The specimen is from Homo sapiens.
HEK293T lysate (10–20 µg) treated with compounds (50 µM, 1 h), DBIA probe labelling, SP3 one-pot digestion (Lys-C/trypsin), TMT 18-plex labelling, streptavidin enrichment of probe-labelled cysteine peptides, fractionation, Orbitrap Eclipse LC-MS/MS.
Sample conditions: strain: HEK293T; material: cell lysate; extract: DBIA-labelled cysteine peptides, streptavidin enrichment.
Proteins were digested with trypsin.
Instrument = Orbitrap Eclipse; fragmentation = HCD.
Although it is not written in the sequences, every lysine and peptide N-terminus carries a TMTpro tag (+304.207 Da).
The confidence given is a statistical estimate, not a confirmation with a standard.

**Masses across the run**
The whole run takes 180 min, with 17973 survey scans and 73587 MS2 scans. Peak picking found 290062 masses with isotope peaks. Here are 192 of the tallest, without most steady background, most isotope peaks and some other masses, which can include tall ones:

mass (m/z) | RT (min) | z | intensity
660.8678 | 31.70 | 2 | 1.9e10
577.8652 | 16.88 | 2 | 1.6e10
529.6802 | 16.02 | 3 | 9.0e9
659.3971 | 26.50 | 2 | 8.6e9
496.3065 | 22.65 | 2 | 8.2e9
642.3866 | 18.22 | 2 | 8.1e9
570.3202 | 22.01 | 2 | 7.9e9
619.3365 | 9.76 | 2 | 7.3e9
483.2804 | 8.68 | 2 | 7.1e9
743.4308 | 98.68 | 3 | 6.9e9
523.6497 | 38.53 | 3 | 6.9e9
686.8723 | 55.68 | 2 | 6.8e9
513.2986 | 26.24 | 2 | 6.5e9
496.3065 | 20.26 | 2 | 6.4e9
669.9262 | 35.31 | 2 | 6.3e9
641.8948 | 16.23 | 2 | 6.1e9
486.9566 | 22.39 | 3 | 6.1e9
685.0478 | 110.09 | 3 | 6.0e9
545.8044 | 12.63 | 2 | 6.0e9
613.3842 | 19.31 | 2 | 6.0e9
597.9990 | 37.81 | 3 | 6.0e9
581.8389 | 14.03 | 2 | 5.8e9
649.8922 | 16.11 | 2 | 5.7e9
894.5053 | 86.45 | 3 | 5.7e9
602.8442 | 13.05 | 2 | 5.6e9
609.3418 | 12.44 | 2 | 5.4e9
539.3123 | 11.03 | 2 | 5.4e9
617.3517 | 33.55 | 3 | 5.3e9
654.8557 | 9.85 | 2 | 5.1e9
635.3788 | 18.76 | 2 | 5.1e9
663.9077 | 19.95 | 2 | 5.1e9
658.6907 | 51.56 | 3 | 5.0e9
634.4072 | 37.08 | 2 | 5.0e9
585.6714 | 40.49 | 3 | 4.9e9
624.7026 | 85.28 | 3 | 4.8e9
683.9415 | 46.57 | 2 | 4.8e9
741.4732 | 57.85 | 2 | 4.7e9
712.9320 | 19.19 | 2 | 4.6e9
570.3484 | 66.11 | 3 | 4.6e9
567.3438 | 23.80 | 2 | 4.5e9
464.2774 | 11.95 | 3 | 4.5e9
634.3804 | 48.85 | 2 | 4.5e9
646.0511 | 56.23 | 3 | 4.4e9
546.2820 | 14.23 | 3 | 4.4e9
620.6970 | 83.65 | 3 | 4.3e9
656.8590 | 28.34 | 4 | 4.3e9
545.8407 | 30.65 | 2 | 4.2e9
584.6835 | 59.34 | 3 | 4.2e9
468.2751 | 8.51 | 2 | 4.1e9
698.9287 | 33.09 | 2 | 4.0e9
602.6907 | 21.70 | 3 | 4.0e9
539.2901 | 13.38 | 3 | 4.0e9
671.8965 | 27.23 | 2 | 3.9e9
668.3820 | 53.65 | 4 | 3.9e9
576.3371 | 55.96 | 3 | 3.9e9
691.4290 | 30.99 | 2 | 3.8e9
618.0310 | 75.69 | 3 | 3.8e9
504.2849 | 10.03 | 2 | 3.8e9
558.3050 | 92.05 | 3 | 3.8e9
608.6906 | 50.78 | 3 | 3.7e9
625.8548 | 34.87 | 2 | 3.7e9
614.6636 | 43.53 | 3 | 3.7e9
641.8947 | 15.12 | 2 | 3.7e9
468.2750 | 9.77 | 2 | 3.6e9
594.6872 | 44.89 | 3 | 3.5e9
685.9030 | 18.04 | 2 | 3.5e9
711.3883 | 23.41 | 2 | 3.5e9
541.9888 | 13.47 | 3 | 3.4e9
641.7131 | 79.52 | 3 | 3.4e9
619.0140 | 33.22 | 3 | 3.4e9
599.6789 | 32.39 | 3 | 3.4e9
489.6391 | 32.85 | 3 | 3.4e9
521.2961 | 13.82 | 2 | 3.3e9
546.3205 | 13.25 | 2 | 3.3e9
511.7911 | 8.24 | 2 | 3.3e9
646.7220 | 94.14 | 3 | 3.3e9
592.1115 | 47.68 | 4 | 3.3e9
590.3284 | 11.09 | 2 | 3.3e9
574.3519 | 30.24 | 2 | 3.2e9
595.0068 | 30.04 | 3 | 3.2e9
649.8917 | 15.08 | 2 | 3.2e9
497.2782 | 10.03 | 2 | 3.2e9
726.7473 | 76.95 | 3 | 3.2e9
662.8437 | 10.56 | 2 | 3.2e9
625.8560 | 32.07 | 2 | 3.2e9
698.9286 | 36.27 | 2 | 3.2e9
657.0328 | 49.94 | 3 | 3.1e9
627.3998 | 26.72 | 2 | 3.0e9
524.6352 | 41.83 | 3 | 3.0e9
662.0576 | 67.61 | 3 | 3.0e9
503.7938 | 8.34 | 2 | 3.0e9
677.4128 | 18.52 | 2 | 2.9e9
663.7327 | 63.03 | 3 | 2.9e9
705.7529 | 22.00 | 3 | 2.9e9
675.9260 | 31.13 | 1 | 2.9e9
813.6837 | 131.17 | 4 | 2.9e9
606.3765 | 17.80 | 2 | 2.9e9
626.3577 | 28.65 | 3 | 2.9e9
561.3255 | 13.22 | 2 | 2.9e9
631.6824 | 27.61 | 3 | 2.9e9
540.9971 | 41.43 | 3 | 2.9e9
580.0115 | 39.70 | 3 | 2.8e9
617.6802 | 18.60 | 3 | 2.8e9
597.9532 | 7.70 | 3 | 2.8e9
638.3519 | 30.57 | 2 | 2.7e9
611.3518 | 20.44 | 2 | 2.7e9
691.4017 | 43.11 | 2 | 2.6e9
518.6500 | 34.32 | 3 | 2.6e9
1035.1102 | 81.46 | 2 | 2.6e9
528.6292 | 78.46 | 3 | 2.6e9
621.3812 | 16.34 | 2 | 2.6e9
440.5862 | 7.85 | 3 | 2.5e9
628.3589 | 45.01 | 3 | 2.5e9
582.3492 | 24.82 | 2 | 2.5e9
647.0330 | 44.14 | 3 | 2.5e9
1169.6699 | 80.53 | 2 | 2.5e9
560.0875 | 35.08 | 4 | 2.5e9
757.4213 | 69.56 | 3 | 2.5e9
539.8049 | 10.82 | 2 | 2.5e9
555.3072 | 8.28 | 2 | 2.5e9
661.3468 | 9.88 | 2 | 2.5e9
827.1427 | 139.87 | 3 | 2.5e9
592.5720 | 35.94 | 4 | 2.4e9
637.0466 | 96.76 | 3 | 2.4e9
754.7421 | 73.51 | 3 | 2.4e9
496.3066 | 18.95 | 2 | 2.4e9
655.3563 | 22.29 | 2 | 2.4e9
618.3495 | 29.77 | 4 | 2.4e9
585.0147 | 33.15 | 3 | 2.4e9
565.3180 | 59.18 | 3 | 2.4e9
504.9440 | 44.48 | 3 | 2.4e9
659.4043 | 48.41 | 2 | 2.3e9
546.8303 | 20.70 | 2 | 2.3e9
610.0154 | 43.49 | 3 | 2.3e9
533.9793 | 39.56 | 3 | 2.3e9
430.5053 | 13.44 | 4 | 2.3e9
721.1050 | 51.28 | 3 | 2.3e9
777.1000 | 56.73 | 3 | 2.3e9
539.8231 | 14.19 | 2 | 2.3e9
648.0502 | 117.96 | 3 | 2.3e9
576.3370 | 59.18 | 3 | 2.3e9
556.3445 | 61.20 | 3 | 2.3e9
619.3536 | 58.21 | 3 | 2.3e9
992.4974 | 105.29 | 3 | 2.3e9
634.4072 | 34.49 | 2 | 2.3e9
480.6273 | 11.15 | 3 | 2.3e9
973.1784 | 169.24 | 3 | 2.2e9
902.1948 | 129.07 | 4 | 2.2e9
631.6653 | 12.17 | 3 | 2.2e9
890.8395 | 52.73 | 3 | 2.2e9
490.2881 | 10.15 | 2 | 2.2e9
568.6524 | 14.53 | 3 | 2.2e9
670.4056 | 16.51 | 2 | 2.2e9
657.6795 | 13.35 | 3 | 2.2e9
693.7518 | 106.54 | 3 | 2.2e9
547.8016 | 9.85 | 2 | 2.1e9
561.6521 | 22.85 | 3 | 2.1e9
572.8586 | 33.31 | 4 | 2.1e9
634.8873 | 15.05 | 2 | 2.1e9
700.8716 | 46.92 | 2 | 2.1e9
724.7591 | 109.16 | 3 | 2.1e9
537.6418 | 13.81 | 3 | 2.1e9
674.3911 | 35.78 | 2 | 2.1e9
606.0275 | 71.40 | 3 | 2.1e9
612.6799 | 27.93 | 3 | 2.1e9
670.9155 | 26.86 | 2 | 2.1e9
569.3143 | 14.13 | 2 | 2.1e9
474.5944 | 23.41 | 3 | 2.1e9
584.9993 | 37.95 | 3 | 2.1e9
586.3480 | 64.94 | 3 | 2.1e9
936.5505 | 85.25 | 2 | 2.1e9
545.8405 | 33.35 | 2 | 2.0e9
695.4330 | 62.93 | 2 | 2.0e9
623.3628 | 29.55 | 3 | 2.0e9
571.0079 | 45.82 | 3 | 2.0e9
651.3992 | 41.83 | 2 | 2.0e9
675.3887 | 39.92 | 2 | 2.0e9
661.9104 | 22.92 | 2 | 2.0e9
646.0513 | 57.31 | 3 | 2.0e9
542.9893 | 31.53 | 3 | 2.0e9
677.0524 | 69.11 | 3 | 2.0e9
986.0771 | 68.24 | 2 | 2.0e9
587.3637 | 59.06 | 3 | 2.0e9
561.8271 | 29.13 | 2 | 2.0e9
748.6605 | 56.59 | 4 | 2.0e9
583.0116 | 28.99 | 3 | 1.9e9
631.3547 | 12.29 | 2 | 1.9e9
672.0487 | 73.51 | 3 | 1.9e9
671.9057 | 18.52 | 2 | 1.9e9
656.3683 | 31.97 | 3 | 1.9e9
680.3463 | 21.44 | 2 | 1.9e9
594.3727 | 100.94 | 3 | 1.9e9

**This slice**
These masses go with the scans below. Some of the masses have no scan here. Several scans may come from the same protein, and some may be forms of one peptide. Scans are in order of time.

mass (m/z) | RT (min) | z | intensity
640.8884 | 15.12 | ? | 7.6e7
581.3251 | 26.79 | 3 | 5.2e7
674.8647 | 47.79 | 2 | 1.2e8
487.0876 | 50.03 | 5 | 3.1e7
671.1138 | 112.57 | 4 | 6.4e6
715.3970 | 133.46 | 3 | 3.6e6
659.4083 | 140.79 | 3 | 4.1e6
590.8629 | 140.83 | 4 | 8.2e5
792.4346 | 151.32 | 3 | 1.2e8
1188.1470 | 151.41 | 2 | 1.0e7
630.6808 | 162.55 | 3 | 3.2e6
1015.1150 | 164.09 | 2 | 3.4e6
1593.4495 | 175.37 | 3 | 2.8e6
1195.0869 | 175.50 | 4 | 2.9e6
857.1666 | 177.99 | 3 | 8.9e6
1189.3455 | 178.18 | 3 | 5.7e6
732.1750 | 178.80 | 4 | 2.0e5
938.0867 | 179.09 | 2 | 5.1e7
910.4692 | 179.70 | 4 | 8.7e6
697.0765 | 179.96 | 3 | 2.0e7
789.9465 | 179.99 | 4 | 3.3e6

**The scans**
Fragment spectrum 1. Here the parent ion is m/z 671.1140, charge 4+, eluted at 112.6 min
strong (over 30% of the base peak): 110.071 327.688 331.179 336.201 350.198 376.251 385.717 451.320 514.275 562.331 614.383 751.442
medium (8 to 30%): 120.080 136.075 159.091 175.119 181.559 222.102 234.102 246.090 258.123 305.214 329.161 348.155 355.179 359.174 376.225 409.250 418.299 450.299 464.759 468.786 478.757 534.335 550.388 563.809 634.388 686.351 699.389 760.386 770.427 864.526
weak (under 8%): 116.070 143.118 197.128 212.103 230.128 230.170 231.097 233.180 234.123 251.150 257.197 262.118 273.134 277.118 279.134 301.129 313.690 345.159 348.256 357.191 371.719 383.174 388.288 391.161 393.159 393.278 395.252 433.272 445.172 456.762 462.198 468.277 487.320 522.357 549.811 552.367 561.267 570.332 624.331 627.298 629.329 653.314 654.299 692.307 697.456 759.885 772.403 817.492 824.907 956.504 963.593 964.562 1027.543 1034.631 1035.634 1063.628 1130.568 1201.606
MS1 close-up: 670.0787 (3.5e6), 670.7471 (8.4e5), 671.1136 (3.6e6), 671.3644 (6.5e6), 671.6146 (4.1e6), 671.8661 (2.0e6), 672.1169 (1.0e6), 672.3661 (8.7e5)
Identified fragments: 110.071 is Imm-H | 120.080 is Imm-F | 136.075 is Imm-Y | 159.091 is Imm-W | 230.128 is internal-AW-28 | 234.123 is internal-NF-28 | 246.090 is internal-MN | 251.150 is y(3)^3+ | 258.123 is internal-AW | 262.118 is internal-NF | 273.134 is internal-HY-28 | 277.118 is internal-FE | 301.129 is internal-HY | 305.214 is intact tag | 329.161 is internal-AWA | 345.159 is internal-VMN | 348.155 is internal-FEA | 348.256 is a(1) | 350.198 is b(3)^2+ | 357.191 is internal-WAV | 376.225 is y(3)^2+ | 376.251 is b(1) | 385.717 is b(4)^2+ | 391.161 is internal-NFE | 393.159 is internal-MNF | 451.320 is y(1) | 462.198 is internal-NFEA | 478.757 is b(5)^2+ | 514.275 is b(6)^2+ | 534.335 is a(2) | 562.331 is b(2) | 563.809 is b(7)^2+ | 614.383 is y(2) | 629.329 is b(8)^2+ | 686.351 is b(9)^2+ | 699.389 is b(3) | 751.442 is y(3) | 759.885 is b(10)^2+ | 760.386 is b(10)^2+ isotope | 770.427 is b(4) | 864.526 is y(4) | 956.504 is b(5) | 963.593 is y(5) | 1027.543 is b(6) | 1034.631 is y(6)
Top candidate: AWHAWAVMNFEAVLHYK
Posterior probability: 99%
Protein: Serine/threonine-protein kinase mTOR (MTOR, P42345)

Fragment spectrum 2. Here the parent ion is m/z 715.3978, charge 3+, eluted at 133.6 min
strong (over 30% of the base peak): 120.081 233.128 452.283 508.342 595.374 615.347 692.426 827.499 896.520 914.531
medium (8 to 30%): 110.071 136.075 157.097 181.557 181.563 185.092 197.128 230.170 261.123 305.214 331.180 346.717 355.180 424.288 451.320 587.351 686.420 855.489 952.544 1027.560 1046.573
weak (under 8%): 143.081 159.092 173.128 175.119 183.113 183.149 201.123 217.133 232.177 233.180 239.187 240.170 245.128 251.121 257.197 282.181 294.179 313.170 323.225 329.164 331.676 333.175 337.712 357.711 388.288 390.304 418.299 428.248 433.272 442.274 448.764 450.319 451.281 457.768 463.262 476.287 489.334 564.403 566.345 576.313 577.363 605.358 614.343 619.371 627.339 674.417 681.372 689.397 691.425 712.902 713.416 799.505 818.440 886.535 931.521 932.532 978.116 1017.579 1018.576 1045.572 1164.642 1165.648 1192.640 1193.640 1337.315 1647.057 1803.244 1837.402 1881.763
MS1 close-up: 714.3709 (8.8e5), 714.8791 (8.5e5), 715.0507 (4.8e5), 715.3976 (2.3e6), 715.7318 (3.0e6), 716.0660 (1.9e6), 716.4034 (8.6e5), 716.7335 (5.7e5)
Identified fragments: 120.081 is Imm-F | 136.075 is Imm-Y | 157.097 is internal-PS-28 | 173.128 is internal-LS-28 | 183.113 is internal-LS-18 | 185.092 is internal-PS | 201.123 is internal-LS | 217.133 is internal-FP-28 | 233.128 is internal-PY-28 | 245.128 is internal-FP | 261.123 is internal-PY | 305.214 is intact tag | 337.712 is y(4)-18^2+ | 346.717 is y(4)^2+ | 424.288 is a(1) | 428.248 is y(5)^2+ | 451.320 is y(1) | 452.283 is b(1) | 508.342 is y(2) | 577.363 is y(3)-18 | 587.351 is a(2) | 595.374 is y(3) | 615.347 is b(2) | 674.417 is y(4)-18 | 686.420 is a(3) | 692.426 is y(4) | 799.505 is a(4) | 827.499 is b(4) | 855.489 is y(5) | 886.535 is a(5) | 896.520 is b(5)-18 | 914.531 is b(5) | 952.544 is y(6) | 1017.579 is a(6) | 1018.576 is a(6) isotope | 1027.560 is b(6)-18 | 1045.572 is b(6) | 1046.573 is b(6) isotope | 1164.642 is a(7) | 1165.648 is a(7) isotope | 1192.640 is b(7) | 1193.640 is b(7) isotope
Top candidate: FYVLSMFPYPSGK
Posterior probability: 99%
Protein: Leucine--tRNA ligase, mitochondrial (LARS2, Q15031)

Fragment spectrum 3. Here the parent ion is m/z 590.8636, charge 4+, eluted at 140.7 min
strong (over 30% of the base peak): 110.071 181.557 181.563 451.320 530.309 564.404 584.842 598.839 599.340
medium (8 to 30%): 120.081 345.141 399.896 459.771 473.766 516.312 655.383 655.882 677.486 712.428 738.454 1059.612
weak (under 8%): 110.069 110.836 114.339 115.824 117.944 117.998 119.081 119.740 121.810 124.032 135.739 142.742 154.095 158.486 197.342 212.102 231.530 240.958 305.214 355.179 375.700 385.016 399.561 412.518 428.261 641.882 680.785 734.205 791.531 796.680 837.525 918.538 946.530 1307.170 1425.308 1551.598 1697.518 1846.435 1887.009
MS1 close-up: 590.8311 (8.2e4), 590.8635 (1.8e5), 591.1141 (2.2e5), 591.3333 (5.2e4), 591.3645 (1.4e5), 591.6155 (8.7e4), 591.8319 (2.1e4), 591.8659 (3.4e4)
Identified fragments: 110.071 is Imm-H | 120.081 is Imm-F | 305.214 is intact tag | 399.561 is b(7)^3+ | 451.320 is y(1) | 473.766 is b(5)^2+ | 530.309 is b(6)^2+ | 564.404 is y(2) | 598.839 is b(7)^2+ | 599.340 is b(7)^2+ isotope | 655.383 is b(8)^2+ | 655.882 is b(8)^2+ isotope | 677.486 is y(3) | 791.531 is y(4) | 918.538 is a(5) | 946.530 is b(5) | 1059.612 is b(6)
Top candidate: ERDQLLHILFNLIK
Posterior probability: 99%
Protein: RAB11-binding protein RELCH (RELCH, Q9P260)

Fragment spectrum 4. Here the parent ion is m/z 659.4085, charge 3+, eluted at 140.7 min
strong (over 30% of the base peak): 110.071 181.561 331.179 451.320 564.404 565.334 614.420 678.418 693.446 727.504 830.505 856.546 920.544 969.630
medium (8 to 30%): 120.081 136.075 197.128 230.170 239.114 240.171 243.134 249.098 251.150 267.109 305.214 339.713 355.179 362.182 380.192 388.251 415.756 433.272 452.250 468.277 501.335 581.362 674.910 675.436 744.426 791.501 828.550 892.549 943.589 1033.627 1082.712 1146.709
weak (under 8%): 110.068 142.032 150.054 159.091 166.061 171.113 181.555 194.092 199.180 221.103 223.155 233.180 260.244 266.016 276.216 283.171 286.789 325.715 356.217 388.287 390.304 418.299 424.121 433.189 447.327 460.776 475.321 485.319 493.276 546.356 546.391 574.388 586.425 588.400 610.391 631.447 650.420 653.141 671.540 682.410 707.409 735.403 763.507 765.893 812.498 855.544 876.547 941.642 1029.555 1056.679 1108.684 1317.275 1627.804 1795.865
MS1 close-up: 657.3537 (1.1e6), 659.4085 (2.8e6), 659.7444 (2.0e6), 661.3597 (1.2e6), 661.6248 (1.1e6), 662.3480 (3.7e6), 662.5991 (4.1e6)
Identified fragments: 110.071 is Imm-H | 223.155 is internal-LH-28 | 239.114 is internal-HE-28 | 243.134 is internal-LE | 249.098 is internal-HE-18 | 251.150 is internal-LH | 267.109 is internal-HE | 305.214 is intact tag | 356.217 is internal-LLE | 362.182 is internal-LHE-18 | 380.192 is internal-LHE | 415.756 is y(4)^2+ | 451.320 is y(1) | 452.250 is b(1) | 493.276 is internal-EILH | 501.335 is b(2)-64 | 546.391 is y(2)-18 | 564.404 is y(2) | 565.334 is b(2) | 614.420 is b(3)-64 | 650.420 is a(3) | 675.436 is y(3)-18 | 678.418 is b(3) | 693.446 is y(3) | 727.504 is b(4)-64 | 763.507 is a(4) | 791.501 is b(4) | 812.498 is y(4)-18 | 830.505 is y(4) | 856.546 is b(5)-64 | 892.549 is a(5) | 920.544 is b(5) | 943.589 is y(5) | 969.630 is b(6)-64 | 1033.627 is b(6) | 1056.679 is y(6) | 1082.712 is b(7)-64 | 1146.709 is b(7)
Top candidate: M[Oxidation]LLLEILHEIK
Posterior probability: 99%
Protein: ERO1-like protein alpha (ERO1A, Q96HE7)

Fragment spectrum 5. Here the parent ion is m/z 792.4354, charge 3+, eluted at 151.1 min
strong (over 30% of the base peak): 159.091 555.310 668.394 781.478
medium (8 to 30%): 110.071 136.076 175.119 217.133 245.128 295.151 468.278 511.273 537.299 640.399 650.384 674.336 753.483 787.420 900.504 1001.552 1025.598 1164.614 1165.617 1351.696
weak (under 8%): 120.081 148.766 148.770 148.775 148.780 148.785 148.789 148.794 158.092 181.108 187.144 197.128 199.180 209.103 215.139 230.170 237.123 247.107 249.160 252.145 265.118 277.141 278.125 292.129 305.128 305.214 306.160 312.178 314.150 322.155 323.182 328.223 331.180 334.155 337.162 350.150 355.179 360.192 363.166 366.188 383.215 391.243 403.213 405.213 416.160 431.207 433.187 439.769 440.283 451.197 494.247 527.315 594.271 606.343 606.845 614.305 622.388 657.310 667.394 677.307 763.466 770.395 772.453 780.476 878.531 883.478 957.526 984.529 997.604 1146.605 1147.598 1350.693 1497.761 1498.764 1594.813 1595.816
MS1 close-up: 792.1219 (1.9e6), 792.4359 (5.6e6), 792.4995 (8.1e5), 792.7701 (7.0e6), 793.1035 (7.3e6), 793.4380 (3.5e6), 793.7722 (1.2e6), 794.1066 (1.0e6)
Identified fragments: 110.071 is Imm-H | 120.081 is Imm-F | 136.076 is Imm-Y | 158.092 is y(1)-17 | 159.091 is Imm-W | 175.119 is y(1) | 181.108 is internal-AH-28 | 187.144 is internal-TL-28 | 197.128 is internal-TL-18 | 209.103 is internal-AH | 215.139 is internal-TL | 217.133 is internal-PF-28 | 237.123 is internal-YT-28 | 245.128 is internal-PF | 247.107 is internal-YT-18 | 265.118 is internal-YT | 292.129 is internal-YQ | 295.151 is y(2)-17 | 305.214 is intact tag | 306.160 is internal-FW-28 | 312.178 is y(2) | 322.155 is internal-WY-28 | 328.223 is internal-TLL | 334.155 is internal-FW | 337.162 is internal-QAH | 350.150 is internal-WY | 363.166 is internal-YQA | 366.188 is y(3)-17 | 383.215 is y(3) | 405.213 is internal-LYQ | 431.207 is internal-PFW | 433.187 is internal-WYT-18 | 440.283 is a(1) | 451.197 is internal-WYT | 468.278 is b(1) | 494.247 is y(4)-17 | 511.273 is y(4) | 527.315 is a(2) | 537.299 is b(2)-18 | 555.310 is b(2) | 594.271 is internal-PFWY | 640.399 is a(3) | 650.384 is b(3)-18 | 657.310 is y(5)-17 | 668.394 is b(3) | 674.336 is y(5) | 753.483 is a(4) | 763.466 is b(4)-18 | 770.395 is y(6)-17 | 781.478 is b(4) | 787.420 is y(6) | 878.531 is b(5) | 883.478 is y(7)-17 | 900.504 is y(7) | 984.529 is y(8)-17 | 997.604 is a(6) | 1001.552 is y(8) | 1025.598 is b(6) | 1146.605 is y(9)-18 | 1147.598 is y(9)-17 | 1164.614 is y(9) | 1165.617 is y(9) isotope | 1350.693 is y(10) | 1497.761 is y(11) | 1594.813 is y(12)
Top candidate: YSLLPFWYTLLYQAHR
Posterior probability: 99%
Protein: Neutral alpha-glucosidase AB (GANAB, Q14697)

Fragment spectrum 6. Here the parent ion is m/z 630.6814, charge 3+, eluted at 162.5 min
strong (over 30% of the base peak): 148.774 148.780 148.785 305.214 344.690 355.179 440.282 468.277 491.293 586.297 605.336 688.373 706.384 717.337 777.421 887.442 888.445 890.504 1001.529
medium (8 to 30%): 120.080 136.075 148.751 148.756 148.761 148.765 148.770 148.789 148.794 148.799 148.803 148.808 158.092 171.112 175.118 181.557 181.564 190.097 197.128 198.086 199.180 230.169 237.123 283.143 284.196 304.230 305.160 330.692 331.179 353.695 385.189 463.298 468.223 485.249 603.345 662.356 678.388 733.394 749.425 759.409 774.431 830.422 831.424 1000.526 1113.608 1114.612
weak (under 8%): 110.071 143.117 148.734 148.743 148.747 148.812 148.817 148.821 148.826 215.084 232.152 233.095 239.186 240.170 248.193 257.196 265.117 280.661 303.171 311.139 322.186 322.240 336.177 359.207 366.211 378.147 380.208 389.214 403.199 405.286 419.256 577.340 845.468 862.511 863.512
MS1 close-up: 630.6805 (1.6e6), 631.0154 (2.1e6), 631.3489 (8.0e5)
Identified fragments: 120.080 is Imm-F | 136.075 is Imm-Y | 158.092 is y(1)-17 | 175.118 is y(1) | 284.196 is internal-LIG | 305.160 is y(2)-17 | 305.214 is intact tag | 322.186 is y(2) | 403.199 is internal-GLMT | 463.298 is a(1) | 468.223 is y(3)-17 | 485.249 is y(3) | 491.293 is b(1) | 577.340 is a(2) | 586.297 is y(4) | 605.336 is b(2) | 678.388 is a(3) | 688.373 is b(3)-18 | 706.384 is b(3) | 717.337 is y(5) | 749.425 is a(4) | 759.409 is b(4)-18 | 777.421 is b(4) | 830.422 is y(6) | 862.511 is a(5) | 863.512 is a(5) isotope | 887.442 is y(7) | 888.445 is y(7) isotope | 890.504 is b(5) | 1000.526 is y(8) | 1113.608 is y(9)
Top candidate: WNTALIGLMTYFR
Posterior probability: 99%
Protein: Pre-mRNA-processing-splicing factor 8 (PRPF8, Q6P2Q9)

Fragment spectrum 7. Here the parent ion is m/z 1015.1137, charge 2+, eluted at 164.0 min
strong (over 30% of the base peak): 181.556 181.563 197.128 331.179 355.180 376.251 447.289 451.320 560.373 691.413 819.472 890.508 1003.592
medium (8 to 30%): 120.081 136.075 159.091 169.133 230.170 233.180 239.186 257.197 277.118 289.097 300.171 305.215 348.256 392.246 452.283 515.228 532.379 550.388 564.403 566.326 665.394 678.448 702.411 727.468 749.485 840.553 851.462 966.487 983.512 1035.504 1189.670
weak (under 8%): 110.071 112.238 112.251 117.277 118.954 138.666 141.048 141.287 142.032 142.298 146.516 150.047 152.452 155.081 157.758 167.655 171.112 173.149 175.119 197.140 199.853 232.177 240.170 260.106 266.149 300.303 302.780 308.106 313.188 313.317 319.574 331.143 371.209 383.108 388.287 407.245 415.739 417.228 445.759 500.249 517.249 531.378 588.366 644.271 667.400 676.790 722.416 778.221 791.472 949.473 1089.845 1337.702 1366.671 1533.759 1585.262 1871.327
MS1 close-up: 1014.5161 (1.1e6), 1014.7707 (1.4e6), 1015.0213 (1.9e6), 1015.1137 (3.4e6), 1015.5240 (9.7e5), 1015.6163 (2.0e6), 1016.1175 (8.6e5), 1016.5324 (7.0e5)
Identified fragments: 136.075 is Imm-Y | 159.091 is Imm-W | 305.215 is intact tag | 313.188 is internal-QAL | 331.143 is internal-MQA | 348.256 is a(1) | 371.209 is internal-ALW | 376.251 is b(1) | 447.289 is b(2) | 451.320 is y(1) | 532.379 is a(3) | 560.373 is b(3) | 564.403 is y(2) | 691.413 is b(4) | 727.468 is y(3) | 791.472 is a(5) | 819.472 is b(5) | 840.553 is y(4) | 890.508 is b(6) | 1003.592 is b(7) | 1189.670 is b(8)
Top candidate: AAIMQALWLYIK
Posterior probability: 99%
Protein: SWI/SNF-related matrix-associated actin-dependent regulator of chromatin subfamily D member 2 (SMARCD2, Q92925)

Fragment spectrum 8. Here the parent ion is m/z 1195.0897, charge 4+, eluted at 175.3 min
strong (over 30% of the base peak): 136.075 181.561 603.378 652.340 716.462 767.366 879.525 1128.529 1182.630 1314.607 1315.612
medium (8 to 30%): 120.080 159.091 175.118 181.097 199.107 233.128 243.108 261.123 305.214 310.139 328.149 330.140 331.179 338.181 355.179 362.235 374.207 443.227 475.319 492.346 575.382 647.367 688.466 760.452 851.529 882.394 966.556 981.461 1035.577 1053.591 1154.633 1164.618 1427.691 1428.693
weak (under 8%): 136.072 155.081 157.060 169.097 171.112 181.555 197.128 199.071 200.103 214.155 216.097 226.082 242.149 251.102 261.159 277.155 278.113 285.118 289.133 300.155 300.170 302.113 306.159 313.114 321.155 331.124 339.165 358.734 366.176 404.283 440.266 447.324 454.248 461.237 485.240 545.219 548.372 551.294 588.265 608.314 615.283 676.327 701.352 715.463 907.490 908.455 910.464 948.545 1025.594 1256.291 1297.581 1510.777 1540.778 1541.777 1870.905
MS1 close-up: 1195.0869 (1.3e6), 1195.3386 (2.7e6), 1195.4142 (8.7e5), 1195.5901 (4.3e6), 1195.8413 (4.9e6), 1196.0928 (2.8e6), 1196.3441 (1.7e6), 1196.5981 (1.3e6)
Identified fragments: 120.080 is Imm-F | 136.075 is Imm-Y | 159.091 is Imm-W | 171.112 is internal-PT-28 | 175.118 is y(1) | 181.097 is internal-PT-18 | 199.107 is internal-PT | 214.155 is internal-LQ-28 | 216.097 is internal-SQ | 233.128 is internal-PY-28 | 242.149 is internal-LQ | 243.108 is internal-QN | 251.102 is internal-YS | 261.123 is internal-PY | 261.159 is internal-LF | 277.155 is internal-LY | 278.113 is internal-NY | 300.155 is internal-GEL | 300.170 is internal-IW | 305.214 is intact tag | 310.139 is internal-EPT-18 | 313.114 is internal-DTN-18 | 321.155 is y(2)-17 | 328.149 is internal-EPT | 330.140 is internal-SQN | 331.124 is internal-DTN | 338.181 is y(2) | 362.235 is b(1) | 374.207 is internal-PYL | 443.227 is internal-SNQI | 447.324 is a(2) | 461.237 is internal-PYLS | 475.319 is b(2) | 551.294 is y(4) | 575.382 is a(3) | 588.265 is internal-PTEPY | 603.378 is b(3) | 652.340 is y(5) | 676.327 is internal-PYLSSQ | 688.466 is a(4) | 701.352 is internal-PTEPYL | 716.462 is b(4) | 767.366 is y(6) | 851.529 is a(5) | 879.525 is b(5) | 882.394 is y(7) | 948.545 is b(6)-18 | 966.556 is b(6) | 981.461 is y(8) | 1025.594 is a(7) | 1035.577 is b(7)-18 | 1053.591 is b(7) | 1128.529 is y(9) | 1154.633 is a(8) | 1164.618 is b(8)-18 | 1182.630 is b(8) | 1297.581 is y(10)-17 | 1314.607 is y(10) | 1315.612 is y(10) isotope | 1427.691 is y(11) | 1428.693 is y(11) isotope | 1540.778 is y(12) | 1541.777 is y(12) isotope
Top candidate: GLQLYSSEPTEPYLSSQNYGELFSNQIIWFVDDTNVYR
Posterior probability: 99%
Protein: Pre-mRNA-processing-splicing factor 8 (PRPF8, Q6P2Q9)

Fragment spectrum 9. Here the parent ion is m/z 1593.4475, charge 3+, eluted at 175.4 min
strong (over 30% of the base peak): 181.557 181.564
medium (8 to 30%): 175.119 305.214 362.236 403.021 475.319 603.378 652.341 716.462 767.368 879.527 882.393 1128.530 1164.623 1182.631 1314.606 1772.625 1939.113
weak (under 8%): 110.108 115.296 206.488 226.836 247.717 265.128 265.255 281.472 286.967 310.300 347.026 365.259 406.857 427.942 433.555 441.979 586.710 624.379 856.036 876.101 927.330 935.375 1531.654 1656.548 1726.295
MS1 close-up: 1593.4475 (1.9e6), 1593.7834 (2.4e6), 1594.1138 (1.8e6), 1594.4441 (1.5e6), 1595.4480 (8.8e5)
Identified fragments: 175.119 is y(1) | 305.214 is intact tag | 362.236 is b(1) | 475.319 is b(2) | 603.378 is b(3) | 652.341 is y(5) | 716.462 is b(4) | 767.368 is y(6) | 879.527 is b(5) | 882.393 is y(7) | 1128.530 is y(9) | 1164.623 is b(8)-18 | 1182.631 is b(8) | 1314.606 is y(10)
Top candidate: GLQLYSSEPTEPYLSSQNYGELFSNQIIWFVDDTNVYR picked at isotope +1
Posterior probability: 70%
Other possibilities: GLQLYSSEPTEPYLSSQN[Deamidated]YGELFSNQIIWFVDDTNVYR, probability 10%; GLQLYSSEPTEPYLSSQNYGELFSN[Deamidated]QIIWFVDDTNVYR, probability 5%
Either deamidation, or the instrument picked a heavier isotope.
Protein: Pre-mRNA-processing-splicing factor 8 (PRPF8, Q6P2Q9)

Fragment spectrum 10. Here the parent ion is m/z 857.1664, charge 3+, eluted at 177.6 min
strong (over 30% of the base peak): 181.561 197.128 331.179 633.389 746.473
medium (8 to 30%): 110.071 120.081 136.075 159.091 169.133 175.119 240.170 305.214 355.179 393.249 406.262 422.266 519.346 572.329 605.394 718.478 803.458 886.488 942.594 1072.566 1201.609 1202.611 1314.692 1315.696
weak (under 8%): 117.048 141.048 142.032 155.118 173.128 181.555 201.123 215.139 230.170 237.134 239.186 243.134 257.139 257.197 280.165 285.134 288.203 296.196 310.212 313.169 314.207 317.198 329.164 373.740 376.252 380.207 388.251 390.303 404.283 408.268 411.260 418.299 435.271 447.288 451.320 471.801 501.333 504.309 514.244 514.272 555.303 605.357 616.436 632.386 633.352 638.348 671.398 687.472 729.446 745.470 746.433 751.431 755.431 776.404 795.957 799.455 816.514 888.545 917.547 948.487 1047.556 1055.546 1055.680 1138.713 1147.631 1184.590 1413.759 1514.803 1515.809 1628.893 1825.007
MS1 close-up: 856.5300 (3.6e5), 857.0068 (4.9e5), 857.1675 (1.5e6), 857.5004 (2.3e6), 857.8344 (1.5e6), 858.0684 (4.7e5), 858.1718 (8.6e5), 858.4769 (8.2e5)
Identified fragments: 110.071 is Imm-H | 120.081 is Imm-F | 159.091 is Imm-W | 169.133 is internal-PV-28 | 173.128 is internal-TV-28 | 175.119 is y(1) | 197.128 is internal-PV | 201.123 is internal-TV | 215.139 is internal-LT | 237.134 is internal-VH | 243.134 is internal-IE | 257.139 is internal-HF-28 | 285.134 is internal-HF | 288.203 is y(2) | 296.196 is internal-VLT-18 | 305.214 is intact tag | 310.212 is internal-IPV | 314.207 is internal-VLT | 406.262 is b(1) | 411.260 is internal-PVLT | 435.271 is y(3) | 501.333 is b(2)-18 | 519.346 is b(2) | 555.303 is y(4)-17 | 572.329 is y(4) | 605.394 is a(3) | 633.389 is b(3) | 671.398 is y(5) | 718.478 is a(4) | 729.446 is b(4)-17 | 746.473 is b(4) | 799.455 is y(6) | 886.488 is y(7) | 942.594 is b(6) | 1055.546 is y(8)-17 | 1055.680 is b(7) | 1072.566 is y(8) | 1138.713 is b(8)-18 | 1184.590 is y(9)-17 | 1201.609 is y(9) | 1202.611 is y(9) isotope | 1314.692 is y(10) | 1315.696 is y(10) isotope | 1413.759 is y(11) | 1514.803 is y(12) | 1515.809 is y(12) isotope
Top candidate: TLNIPVLTVIEWSQVHFLR
Posterior probability: 99%
Protein: Lysosome membrane protein 2 (SCARB2, Q14108)

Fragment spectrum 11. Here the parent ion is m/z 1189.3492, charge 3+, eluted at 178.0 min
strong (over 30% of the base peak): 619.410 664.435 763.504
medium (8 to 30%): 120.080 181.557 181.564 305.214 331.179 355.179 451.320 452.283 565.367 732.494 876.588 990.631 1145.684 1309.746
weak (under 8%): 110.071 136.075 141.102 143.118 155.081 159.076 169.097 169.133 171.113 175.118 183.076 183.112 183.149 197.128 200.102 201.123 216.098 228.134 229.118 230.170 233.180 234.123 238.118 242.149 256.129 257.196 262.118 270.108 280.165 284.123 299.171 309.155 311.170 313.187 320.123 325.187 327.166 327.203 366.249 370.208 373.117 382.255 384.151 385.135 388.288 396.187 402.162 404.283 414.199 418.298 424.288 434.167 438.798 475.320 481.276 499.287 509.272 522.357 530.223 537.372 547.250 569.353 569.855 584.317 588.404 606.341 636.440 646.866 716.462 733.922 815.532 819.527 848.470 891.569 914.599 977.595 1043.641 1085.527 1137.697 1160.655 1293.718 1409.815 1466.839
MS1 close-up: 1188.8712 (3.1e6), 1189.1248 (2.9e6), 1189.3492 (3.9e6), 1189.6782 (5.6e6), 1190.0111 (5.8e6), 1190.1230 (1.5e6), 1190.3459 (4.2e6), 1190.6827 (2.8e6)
Identified fragments: 120.080 is Imm-F | 141.102 is internal-PA-28 | 143.118 is internal-GL-28 | 159.076 is internal-SA | 169.097 is internal-PA | 171.113 is internal-GL | 183.112 is internal-LS-18 | 200.102 is internal-QA | 201.123 is internal-LS | 216.098 is internal-SAG | 228.134 is internal-LN | 229.118 is internal-DL | 234.123 is internal-NF-28 | 238.118 is internal-PAS-18 | 242.149 is internal-LQ | 256.129 is internal-PAS | 262.118 is internal-NF | 299.171 is internal-GLQ | 305.214 is intact tag | 313.187 is internal-LQA | 320.123 is internal-FGD | 327.166 is internal-PASA | 327.203 is internal-VLN | 370.208 is internal-AGLQ | 402.162 is internal-QASD | 414.199 is internal-PASAS | 424.288 is a(1) | 434.167 is internal-NFGD | 451.320 is y(1) | 452.283 is b(1) | 522.357 is y(2) | 537.372 is a(2) | 565.367 is b(2) | 619.410 is y(3) | 636.440 is a(3) | 664.435 is b(3) | 732.494 is y(4) | 763.504 is b(4) | 819.527 is y(5) | 876.588 is b(5) | 977.595 is y(7) | 990.631 is b(6) | 1137.697 is b(7) | 1145.684 is y(9) | 1309.746 is b(9)
Top candidate: FLVVLNFGDVGLSAGLQASDLPASASLPAK
Posterior probability: 99%
Protein: Amino acid transporter heavy chain SLC3A2 (SLC3A2, P08195)

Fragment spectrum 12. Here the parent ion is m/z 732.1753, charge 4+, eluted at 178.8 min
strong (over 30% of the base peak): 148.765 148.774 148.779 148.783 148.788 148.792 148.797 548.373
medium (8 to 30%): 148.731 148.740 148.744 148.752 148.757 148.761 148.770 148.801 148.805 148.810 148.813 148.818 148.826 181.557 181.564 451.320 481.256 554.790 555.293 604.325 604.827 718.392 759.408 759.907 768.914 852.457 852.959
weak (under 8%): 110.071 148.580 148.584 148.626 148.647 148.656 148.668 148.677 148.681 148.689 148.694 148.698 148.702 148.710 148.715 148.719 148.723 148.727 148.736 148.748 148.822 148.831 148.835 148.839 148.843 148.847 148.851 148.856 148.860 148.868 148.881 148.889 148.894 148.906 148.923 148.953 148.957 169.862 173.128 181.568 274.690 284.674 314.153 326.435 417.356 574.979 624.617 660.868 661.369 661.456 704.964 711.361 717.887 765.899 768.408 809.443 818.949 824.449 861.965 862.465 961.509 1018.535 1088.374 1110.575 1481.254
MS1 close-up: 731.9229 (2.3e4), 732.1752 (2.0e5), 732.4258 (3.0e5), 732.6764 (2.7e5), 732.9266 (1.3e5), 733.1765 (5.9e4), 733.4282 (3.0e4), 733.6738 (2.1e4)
Identified fragments: 110.071 is Imm-H | 274.690 is y(2)^2+ | 451.320 is y(1) | 481.256 is b(5)^2+ | 548.373 is y(2) | 554.790 is b(6)^2+ | 604.325 is b(7)^2+ | 604.827 is b(7)^2+ isotope | 660.868 is b(8)^2+ | 661.369 is b(8)^2+ isotope | 661.456 is y(3) | 711.361 is b(3) | 717.887 is b(9)^2+ | 718.392 is b(9)^2+ isotope | 759.408 is b(10)-18^2+ | 759.907 is b(10)-17^2+ | 768.408 is b(10)^2+ | 824.449 is b(4) | 852.457 is b(12)-18^2+ | 852.959 is b(12)-17^2+ | 961.509 is b(5) | 1018.535 is b(15)-17^2+
Top candidate: YDQIHFVLNTVSLMSVLIPK
Posterior probability: 99%
Protein: ORM1-like protein 3 (ORMDL3, Q8N138)

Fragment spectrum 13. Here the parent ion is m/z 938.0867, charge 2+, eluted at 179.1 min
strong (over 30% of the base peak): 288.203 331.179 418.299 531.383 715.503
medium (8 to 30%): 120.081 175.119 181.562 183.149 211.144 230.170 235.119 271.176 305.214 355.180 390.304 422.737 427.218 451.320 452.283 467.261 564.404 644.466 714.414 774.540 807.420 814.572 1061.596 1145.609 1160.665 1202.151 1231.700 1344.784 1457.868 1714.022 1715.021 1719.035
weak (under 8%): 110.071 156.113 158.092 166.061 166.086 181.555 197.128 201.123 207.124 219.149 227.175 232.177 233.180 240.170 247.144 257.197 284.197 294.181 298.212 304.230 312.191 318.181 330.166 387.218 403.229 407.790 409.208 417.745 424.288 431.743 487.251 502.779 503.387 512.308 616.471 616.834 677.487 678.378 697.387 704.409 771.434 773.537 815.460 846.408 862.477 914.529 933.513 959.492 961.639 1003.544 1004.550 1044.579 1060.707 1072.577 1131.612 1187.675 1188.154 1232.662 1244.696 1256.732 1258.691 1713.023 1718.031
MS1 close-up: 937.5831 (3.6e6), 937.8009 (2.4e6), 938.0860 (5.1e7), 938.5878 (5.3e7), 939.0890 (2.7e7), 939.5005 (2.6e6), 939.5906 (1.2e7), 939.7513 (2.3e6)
Identified fragments: 120.081 is Imm-F | 158.092 is y(1)-17 | 175.119 is y(1) | 183.149 is internal-PL-28 | 201.123 is internal-VT | 211.144 is internal-PL | 219.149 is internal-VF-28 | 227.175 is internal-LL | 247.144 is internal-VF | 271.176 is y(2)-17 | 284.197 is internal-LAV | 288.203 is y(2) | 294.181 is internal-TPL-18 | 298.212 is internal-LLA | 305.214 is intact tag | 312.191 is internal-TPL | 318.181 is internal-AVF | 330.166 is internal-LTD | 390.304 is a(1) | 403.229 is y(3) | 418.299 is b(1) | 427.218 is internal-PLTD | 487.251 is y(4)-17 | 503.387 is a(2) | 531.383 is b(2) | 616.471 is a(3) | 644.466 is b(3) | 697.387 is y(6)-17 | 714.414 is y(6) | 715.503 is b(4) | 814.572 is b(5) | 815.460 is y(7) | 914.529 is y(8) | 961.639 is b(6) | 1044.579 is y(9)-17 | 1060.707 is b(7) | 1061.596 is y(9) | 1160.665 is y(10) | 1231.700 is y(11) | 1344.784 is y(12) | 1457.868 is y(13)
Top candidate: LLLAVFVTPLTDLR
Posterior probability: 99%
Protein: DNA mismatch repair protein Msh2 (MSH2, P43246)

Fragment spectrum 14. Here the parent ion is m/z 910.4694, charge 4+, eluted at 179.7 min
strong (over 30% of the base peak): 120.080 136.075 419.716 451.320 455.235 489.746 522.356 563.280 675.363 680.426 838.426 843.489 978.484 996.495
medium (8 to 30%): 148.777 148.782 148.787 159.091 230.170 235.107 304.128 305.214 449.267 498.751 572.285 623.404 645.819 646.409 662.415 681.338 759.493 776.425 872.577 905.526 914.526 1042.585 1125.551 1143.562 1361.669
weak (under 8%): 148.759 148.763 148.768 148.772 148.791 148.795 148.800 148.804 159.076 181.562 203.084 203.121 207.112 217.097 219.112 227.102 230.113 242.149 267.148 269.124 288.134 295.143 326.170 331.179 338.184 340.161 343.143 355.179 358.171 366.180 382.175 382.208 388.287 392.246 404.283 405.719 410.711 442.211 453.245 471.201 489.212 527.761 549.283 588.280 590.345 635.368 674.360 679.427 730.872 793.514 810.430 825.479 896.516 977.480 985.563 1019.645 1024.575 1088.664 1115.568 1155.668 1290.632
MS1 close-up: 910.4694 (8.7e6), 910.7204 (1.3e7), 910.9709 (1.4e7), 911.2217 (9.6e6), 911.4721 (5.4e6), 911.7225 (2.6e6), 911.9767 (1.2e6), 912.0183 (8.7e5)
Identified fragments: 120.080 is Imm-F | 136.075 is Imm-Y | 159.076 is internal-AS | 203.084 is internal-AM | 207.112 is internal-YA-28 | 219.112 is internal-FA | 227.102 is internal-PE | 230.113 is internal-ASA | 235.107 is internal-YA | 242.149 is internal-ALG | 267.148 is internal-FF-28 | 295.143 is internal-FF | 305.214 is intact tag | 366.180 is internal-FFA | 382.175 is internal-SFF | 392.246 is b(1) | 449.267 is b(2) | 451.320 is y(1) | 522.356 is y(2) | 623.404 is y(3) | 662.415 is y(4)-18 | 675.363 is b(4) | 680.426 is y(4) | 810.430 is a(5) | 825.479 is y(5)-18 | 838.426 is b(5) | 843.489 is y(5) | 896.516 is y(6)-18 | 914.526 is y(6) | 978.484 is b(7)-18 | 985.563 is y(7) | 996.495 is b(7) | 1024.575 is y(8)-18 | 1042.585 is y(8) | 1115.568 is a(8) | 1125.551 is b(8)-18 | 1143.562 is b(8) | 1155.668 is y(9) | 1290.632 is b(9) | 1361.669 is b(10)
Top candidate: SGPEYASFFAVMGASAAMVFSALGAAYGTAK
Posterior probability: 99%
Protein: V-type proton ATPase 16 kDa proteolipid subunit c (ATP6V0C, P27449)

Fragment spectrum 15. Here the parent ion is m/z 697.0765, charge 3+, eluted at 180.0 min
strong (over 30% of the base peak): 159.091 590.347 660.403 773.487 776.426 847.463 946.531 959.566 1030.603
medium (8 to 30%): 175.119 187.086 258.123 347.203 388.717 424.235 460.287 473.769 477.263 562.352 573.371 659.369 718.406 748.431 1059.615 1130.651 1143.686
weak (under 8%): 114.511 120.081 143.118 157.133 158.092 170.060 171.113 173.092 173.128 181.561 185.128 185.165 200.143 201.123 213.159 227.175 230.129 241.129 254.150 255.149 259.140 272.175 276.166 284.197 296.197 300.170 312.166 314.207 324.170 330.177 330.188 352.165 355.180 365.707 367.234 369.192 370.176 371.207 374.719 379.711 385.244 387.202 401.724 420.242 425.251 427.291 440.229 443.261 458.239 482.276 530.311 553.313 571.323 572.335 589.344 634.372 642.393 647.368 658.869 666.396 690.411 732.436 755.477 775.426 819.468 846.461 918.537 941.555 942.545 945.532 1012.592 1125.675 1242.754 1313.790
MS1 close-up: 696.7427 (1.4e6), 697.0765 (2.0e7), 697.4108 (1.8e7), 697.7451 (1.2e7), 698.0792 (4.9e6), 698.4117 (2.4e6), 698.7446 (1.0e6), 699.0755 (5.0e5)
Identified fragments: 143.118 is internal-GL-28 | 157.133 is internal-LA-28 | 158.092 is y(1)-17 | 159.091 is Imm-W | 171.113 is internal-GL | 173.092 is internal-AT | 173.128 is internal-LS-28 | 175.119 is y(1) | 185.128 is internal-LA | 185.165 is internal-VL-28 | 201.123 is internal-LS | 213.159 is internal-VL | 227.175 is internal-IL | 230.129 is internal-WA-28 | 258.123 is internal-WA | 259.140 is y(2)-17 | 272.175 is internal-LW-28 | 276.166 is y(2) | 284.197 is internal-AVL | 296.197 is internal-LSI-18 | 300.170 is internal-LW | 314.207 is internal-LSI | 330.177 is y(3)-17 | 347.203 is y(3) | 369.192 is internal-WLS-18 | 371.207 is internal-LWA | 385.244 is internal-SILA | 387.202 is internal-WLS | 420.242 is b(1) | 427.291 is internal-LSIL | 443.261 is y(4)-17 | 458.239 is internal-AWLS | 460.287 is y(4) | 477.263 is b(2) | 562.352 is a(3) | 572.335 is b(3)-18 | 573.371 is y(5) | 590.347 is b(3) | 642.393 is y(6)-18 | 660.403 is y(6) | 748.431 is a(4) | 755.477 is y(7)-18 | 773.487 is y(7) | 776.426 is b(4) | 819.468 is a(5) | 847.463 is b(5) | 918.537 is a(6) | 941.555 is y(8)-18 | 942.545 is y(8)-17 | 946.531 is b(6) | 959.566 is y(8) | 1012.592 is y(9)-18 | 1030.603 is y(9) | 1059.615 is b(7) | 1125.675 is y(10)-18 | 1130.651 is b(8) | 1143.686 is y(10) | 1242.754 is y(11) | 1313.790 is y(12)
Top candidate: DGLWAVLAWLSILATR
Posterior probability: 99%
Protein: Phosphoglucomutase-1 (PGM1, P36871)

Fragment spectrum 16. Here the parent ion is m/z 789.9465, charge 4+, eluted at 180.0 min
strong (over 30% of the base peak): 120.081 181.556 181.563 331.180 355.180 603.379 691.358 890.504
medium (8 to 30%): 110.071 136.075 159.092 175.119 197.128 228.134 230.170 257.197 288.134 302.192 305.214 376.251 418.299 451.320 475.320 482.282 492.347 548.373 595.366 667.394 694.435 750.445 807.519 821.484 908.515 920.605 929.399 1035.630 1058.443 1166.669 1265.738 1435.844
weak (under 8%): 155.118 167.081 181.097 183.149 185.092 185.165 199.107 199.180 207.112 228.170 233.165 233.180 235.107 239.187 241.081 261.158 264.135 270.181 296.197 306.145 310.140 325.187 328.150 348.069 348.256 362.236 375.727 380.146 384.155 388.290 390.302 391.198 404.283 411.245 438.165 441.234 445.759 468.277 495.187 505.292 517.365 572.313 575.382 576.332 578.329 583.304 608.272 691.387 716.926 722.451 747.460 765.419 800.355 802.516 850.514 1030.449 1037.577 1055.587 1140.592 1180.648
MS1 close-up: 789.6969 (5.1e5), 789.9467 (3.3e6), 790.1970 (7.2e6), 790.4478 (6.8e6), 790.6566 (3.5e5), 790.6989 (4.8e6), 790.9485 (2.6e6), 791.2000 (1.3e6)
Identified fragments: 110.071 is Imm-H | 120.081 is Imm-F | 136.075 is Imm-Y | 175.119 is y(1) | 207.112 is internal-SF-28 | 228.134 is internal-VQ | 233.165 is internal-FI-28 | 235.107 is internal-SF | 261.158 is internal-FI | 270.181 is internal-GLV | 288.134 is internal-FAS-18 | 305.214 is intact tag | 306.145 is internal-FAS | 362.236 is b(1) | 384.155 is internal-YYG | 391.198 is internal-VQY | 475.320 is b(2) | 482.282 is y(4) | 575.382 is a(3) | 595.366 is y(5) | 603.379 is b(3) | 694.435 is y(6) | 722.451 is a(4) | 750.445 is b(4) | 807.519 is y(7) | 821.484 is b(5) | 890.504 is b(6)-18 | 908.515 is b(6) | 920.605 is y(8) | 1035.630 is y(9) | 1037.577 is b(7)-18 | 1055.587 is b(7) | 1166.669 is y(10) | 1265.738 is y(11) | 1435.844 is y(13)
Top candidate: GLQFASFIVQYYGLVMDLLVLGLHR
Posterior probability: 99%
Protein: Pre-mRNA-processing-splicing factor 8 (PRPF8, Q6P2Q9)

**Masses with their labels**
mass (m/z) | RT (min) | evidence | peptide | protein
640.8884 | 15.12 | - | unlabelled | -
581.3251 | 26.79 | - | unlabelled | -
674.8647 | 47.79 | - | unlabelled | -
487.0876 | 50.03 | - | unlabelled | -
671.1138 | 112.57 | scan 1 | AWHAWAVMNFEAVLHYK | MTOR
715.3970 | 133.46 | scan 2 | FYVLSMFPYPSGK | LARS2
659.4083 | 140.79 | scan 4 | M[Oxidation]LLLEILHEIK | ERO1A
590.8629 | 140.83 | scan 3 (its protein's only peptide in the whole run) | ERDQLLHILFNLIK | RELCH (rests on one peptide)
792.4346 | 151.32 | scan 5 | YSLLPFWYTLLYQAHR | GANAB
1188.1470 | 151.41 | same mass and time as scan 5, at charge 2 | YSLLPFWYTLLYQAHR | GANAB
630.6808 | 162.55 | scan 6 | WNTALIGLMTYFR | PRPF8
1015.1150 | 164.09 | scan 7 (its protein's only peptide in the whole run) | AAIMQALWLYIK | SMARCD2 (rests on one peptide)
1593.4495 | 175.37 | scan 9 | GLQLYSSEPTEPYLSSQNYGELFSNQIIWFVDDTNVYR picked at isotope +1 (uncertain) | PRPF8
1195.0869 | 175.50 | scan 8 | GLQLYSSEPTEPYLSSQNYGELFSNQIIWFVDDTNVYR | PRPF8
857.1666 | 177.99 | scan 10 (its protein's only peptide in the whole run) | TLNIPVLTVIEWSQVHFLR | SCARB2 (rests on one peptide)
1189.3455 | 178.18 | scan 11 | FLVVLNFGDVGLSAGLQASDLPASASLPAK | SLC3A2
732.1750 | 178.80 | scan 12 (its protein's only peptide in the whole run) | YDQIHFVLNTVSLMSVLIPK | ORMDL3 (rests on one peptide)
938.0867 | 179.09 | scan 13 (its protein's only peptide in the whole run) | LLLAVFVTPLTDLR | MSH2 (rests on one peptide)
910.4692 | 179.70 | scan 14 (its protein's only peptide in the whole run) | SGPEYASFFAVMGASAAMVFSALGAAYGTAK | ATP6V0C (rests on one peptide)
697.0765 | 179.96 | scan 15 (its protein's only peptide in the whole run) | DGLWAVLAWLSILATR | PGM1 (rests on one peptide)
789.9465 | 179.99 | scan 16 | GLQFASFIVQYYGLVMDLLVLGLHR | PRPF8

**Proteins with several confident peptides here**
- Scans 6, 8, 9 and 16: 3 peptides of Pre-mRNA-processing-splicing factor 8 (PRPF8, Q6P2Q9). These scans cover residues 1033-1057, 1263-1275 and 1750-1787 of its 2335 residues.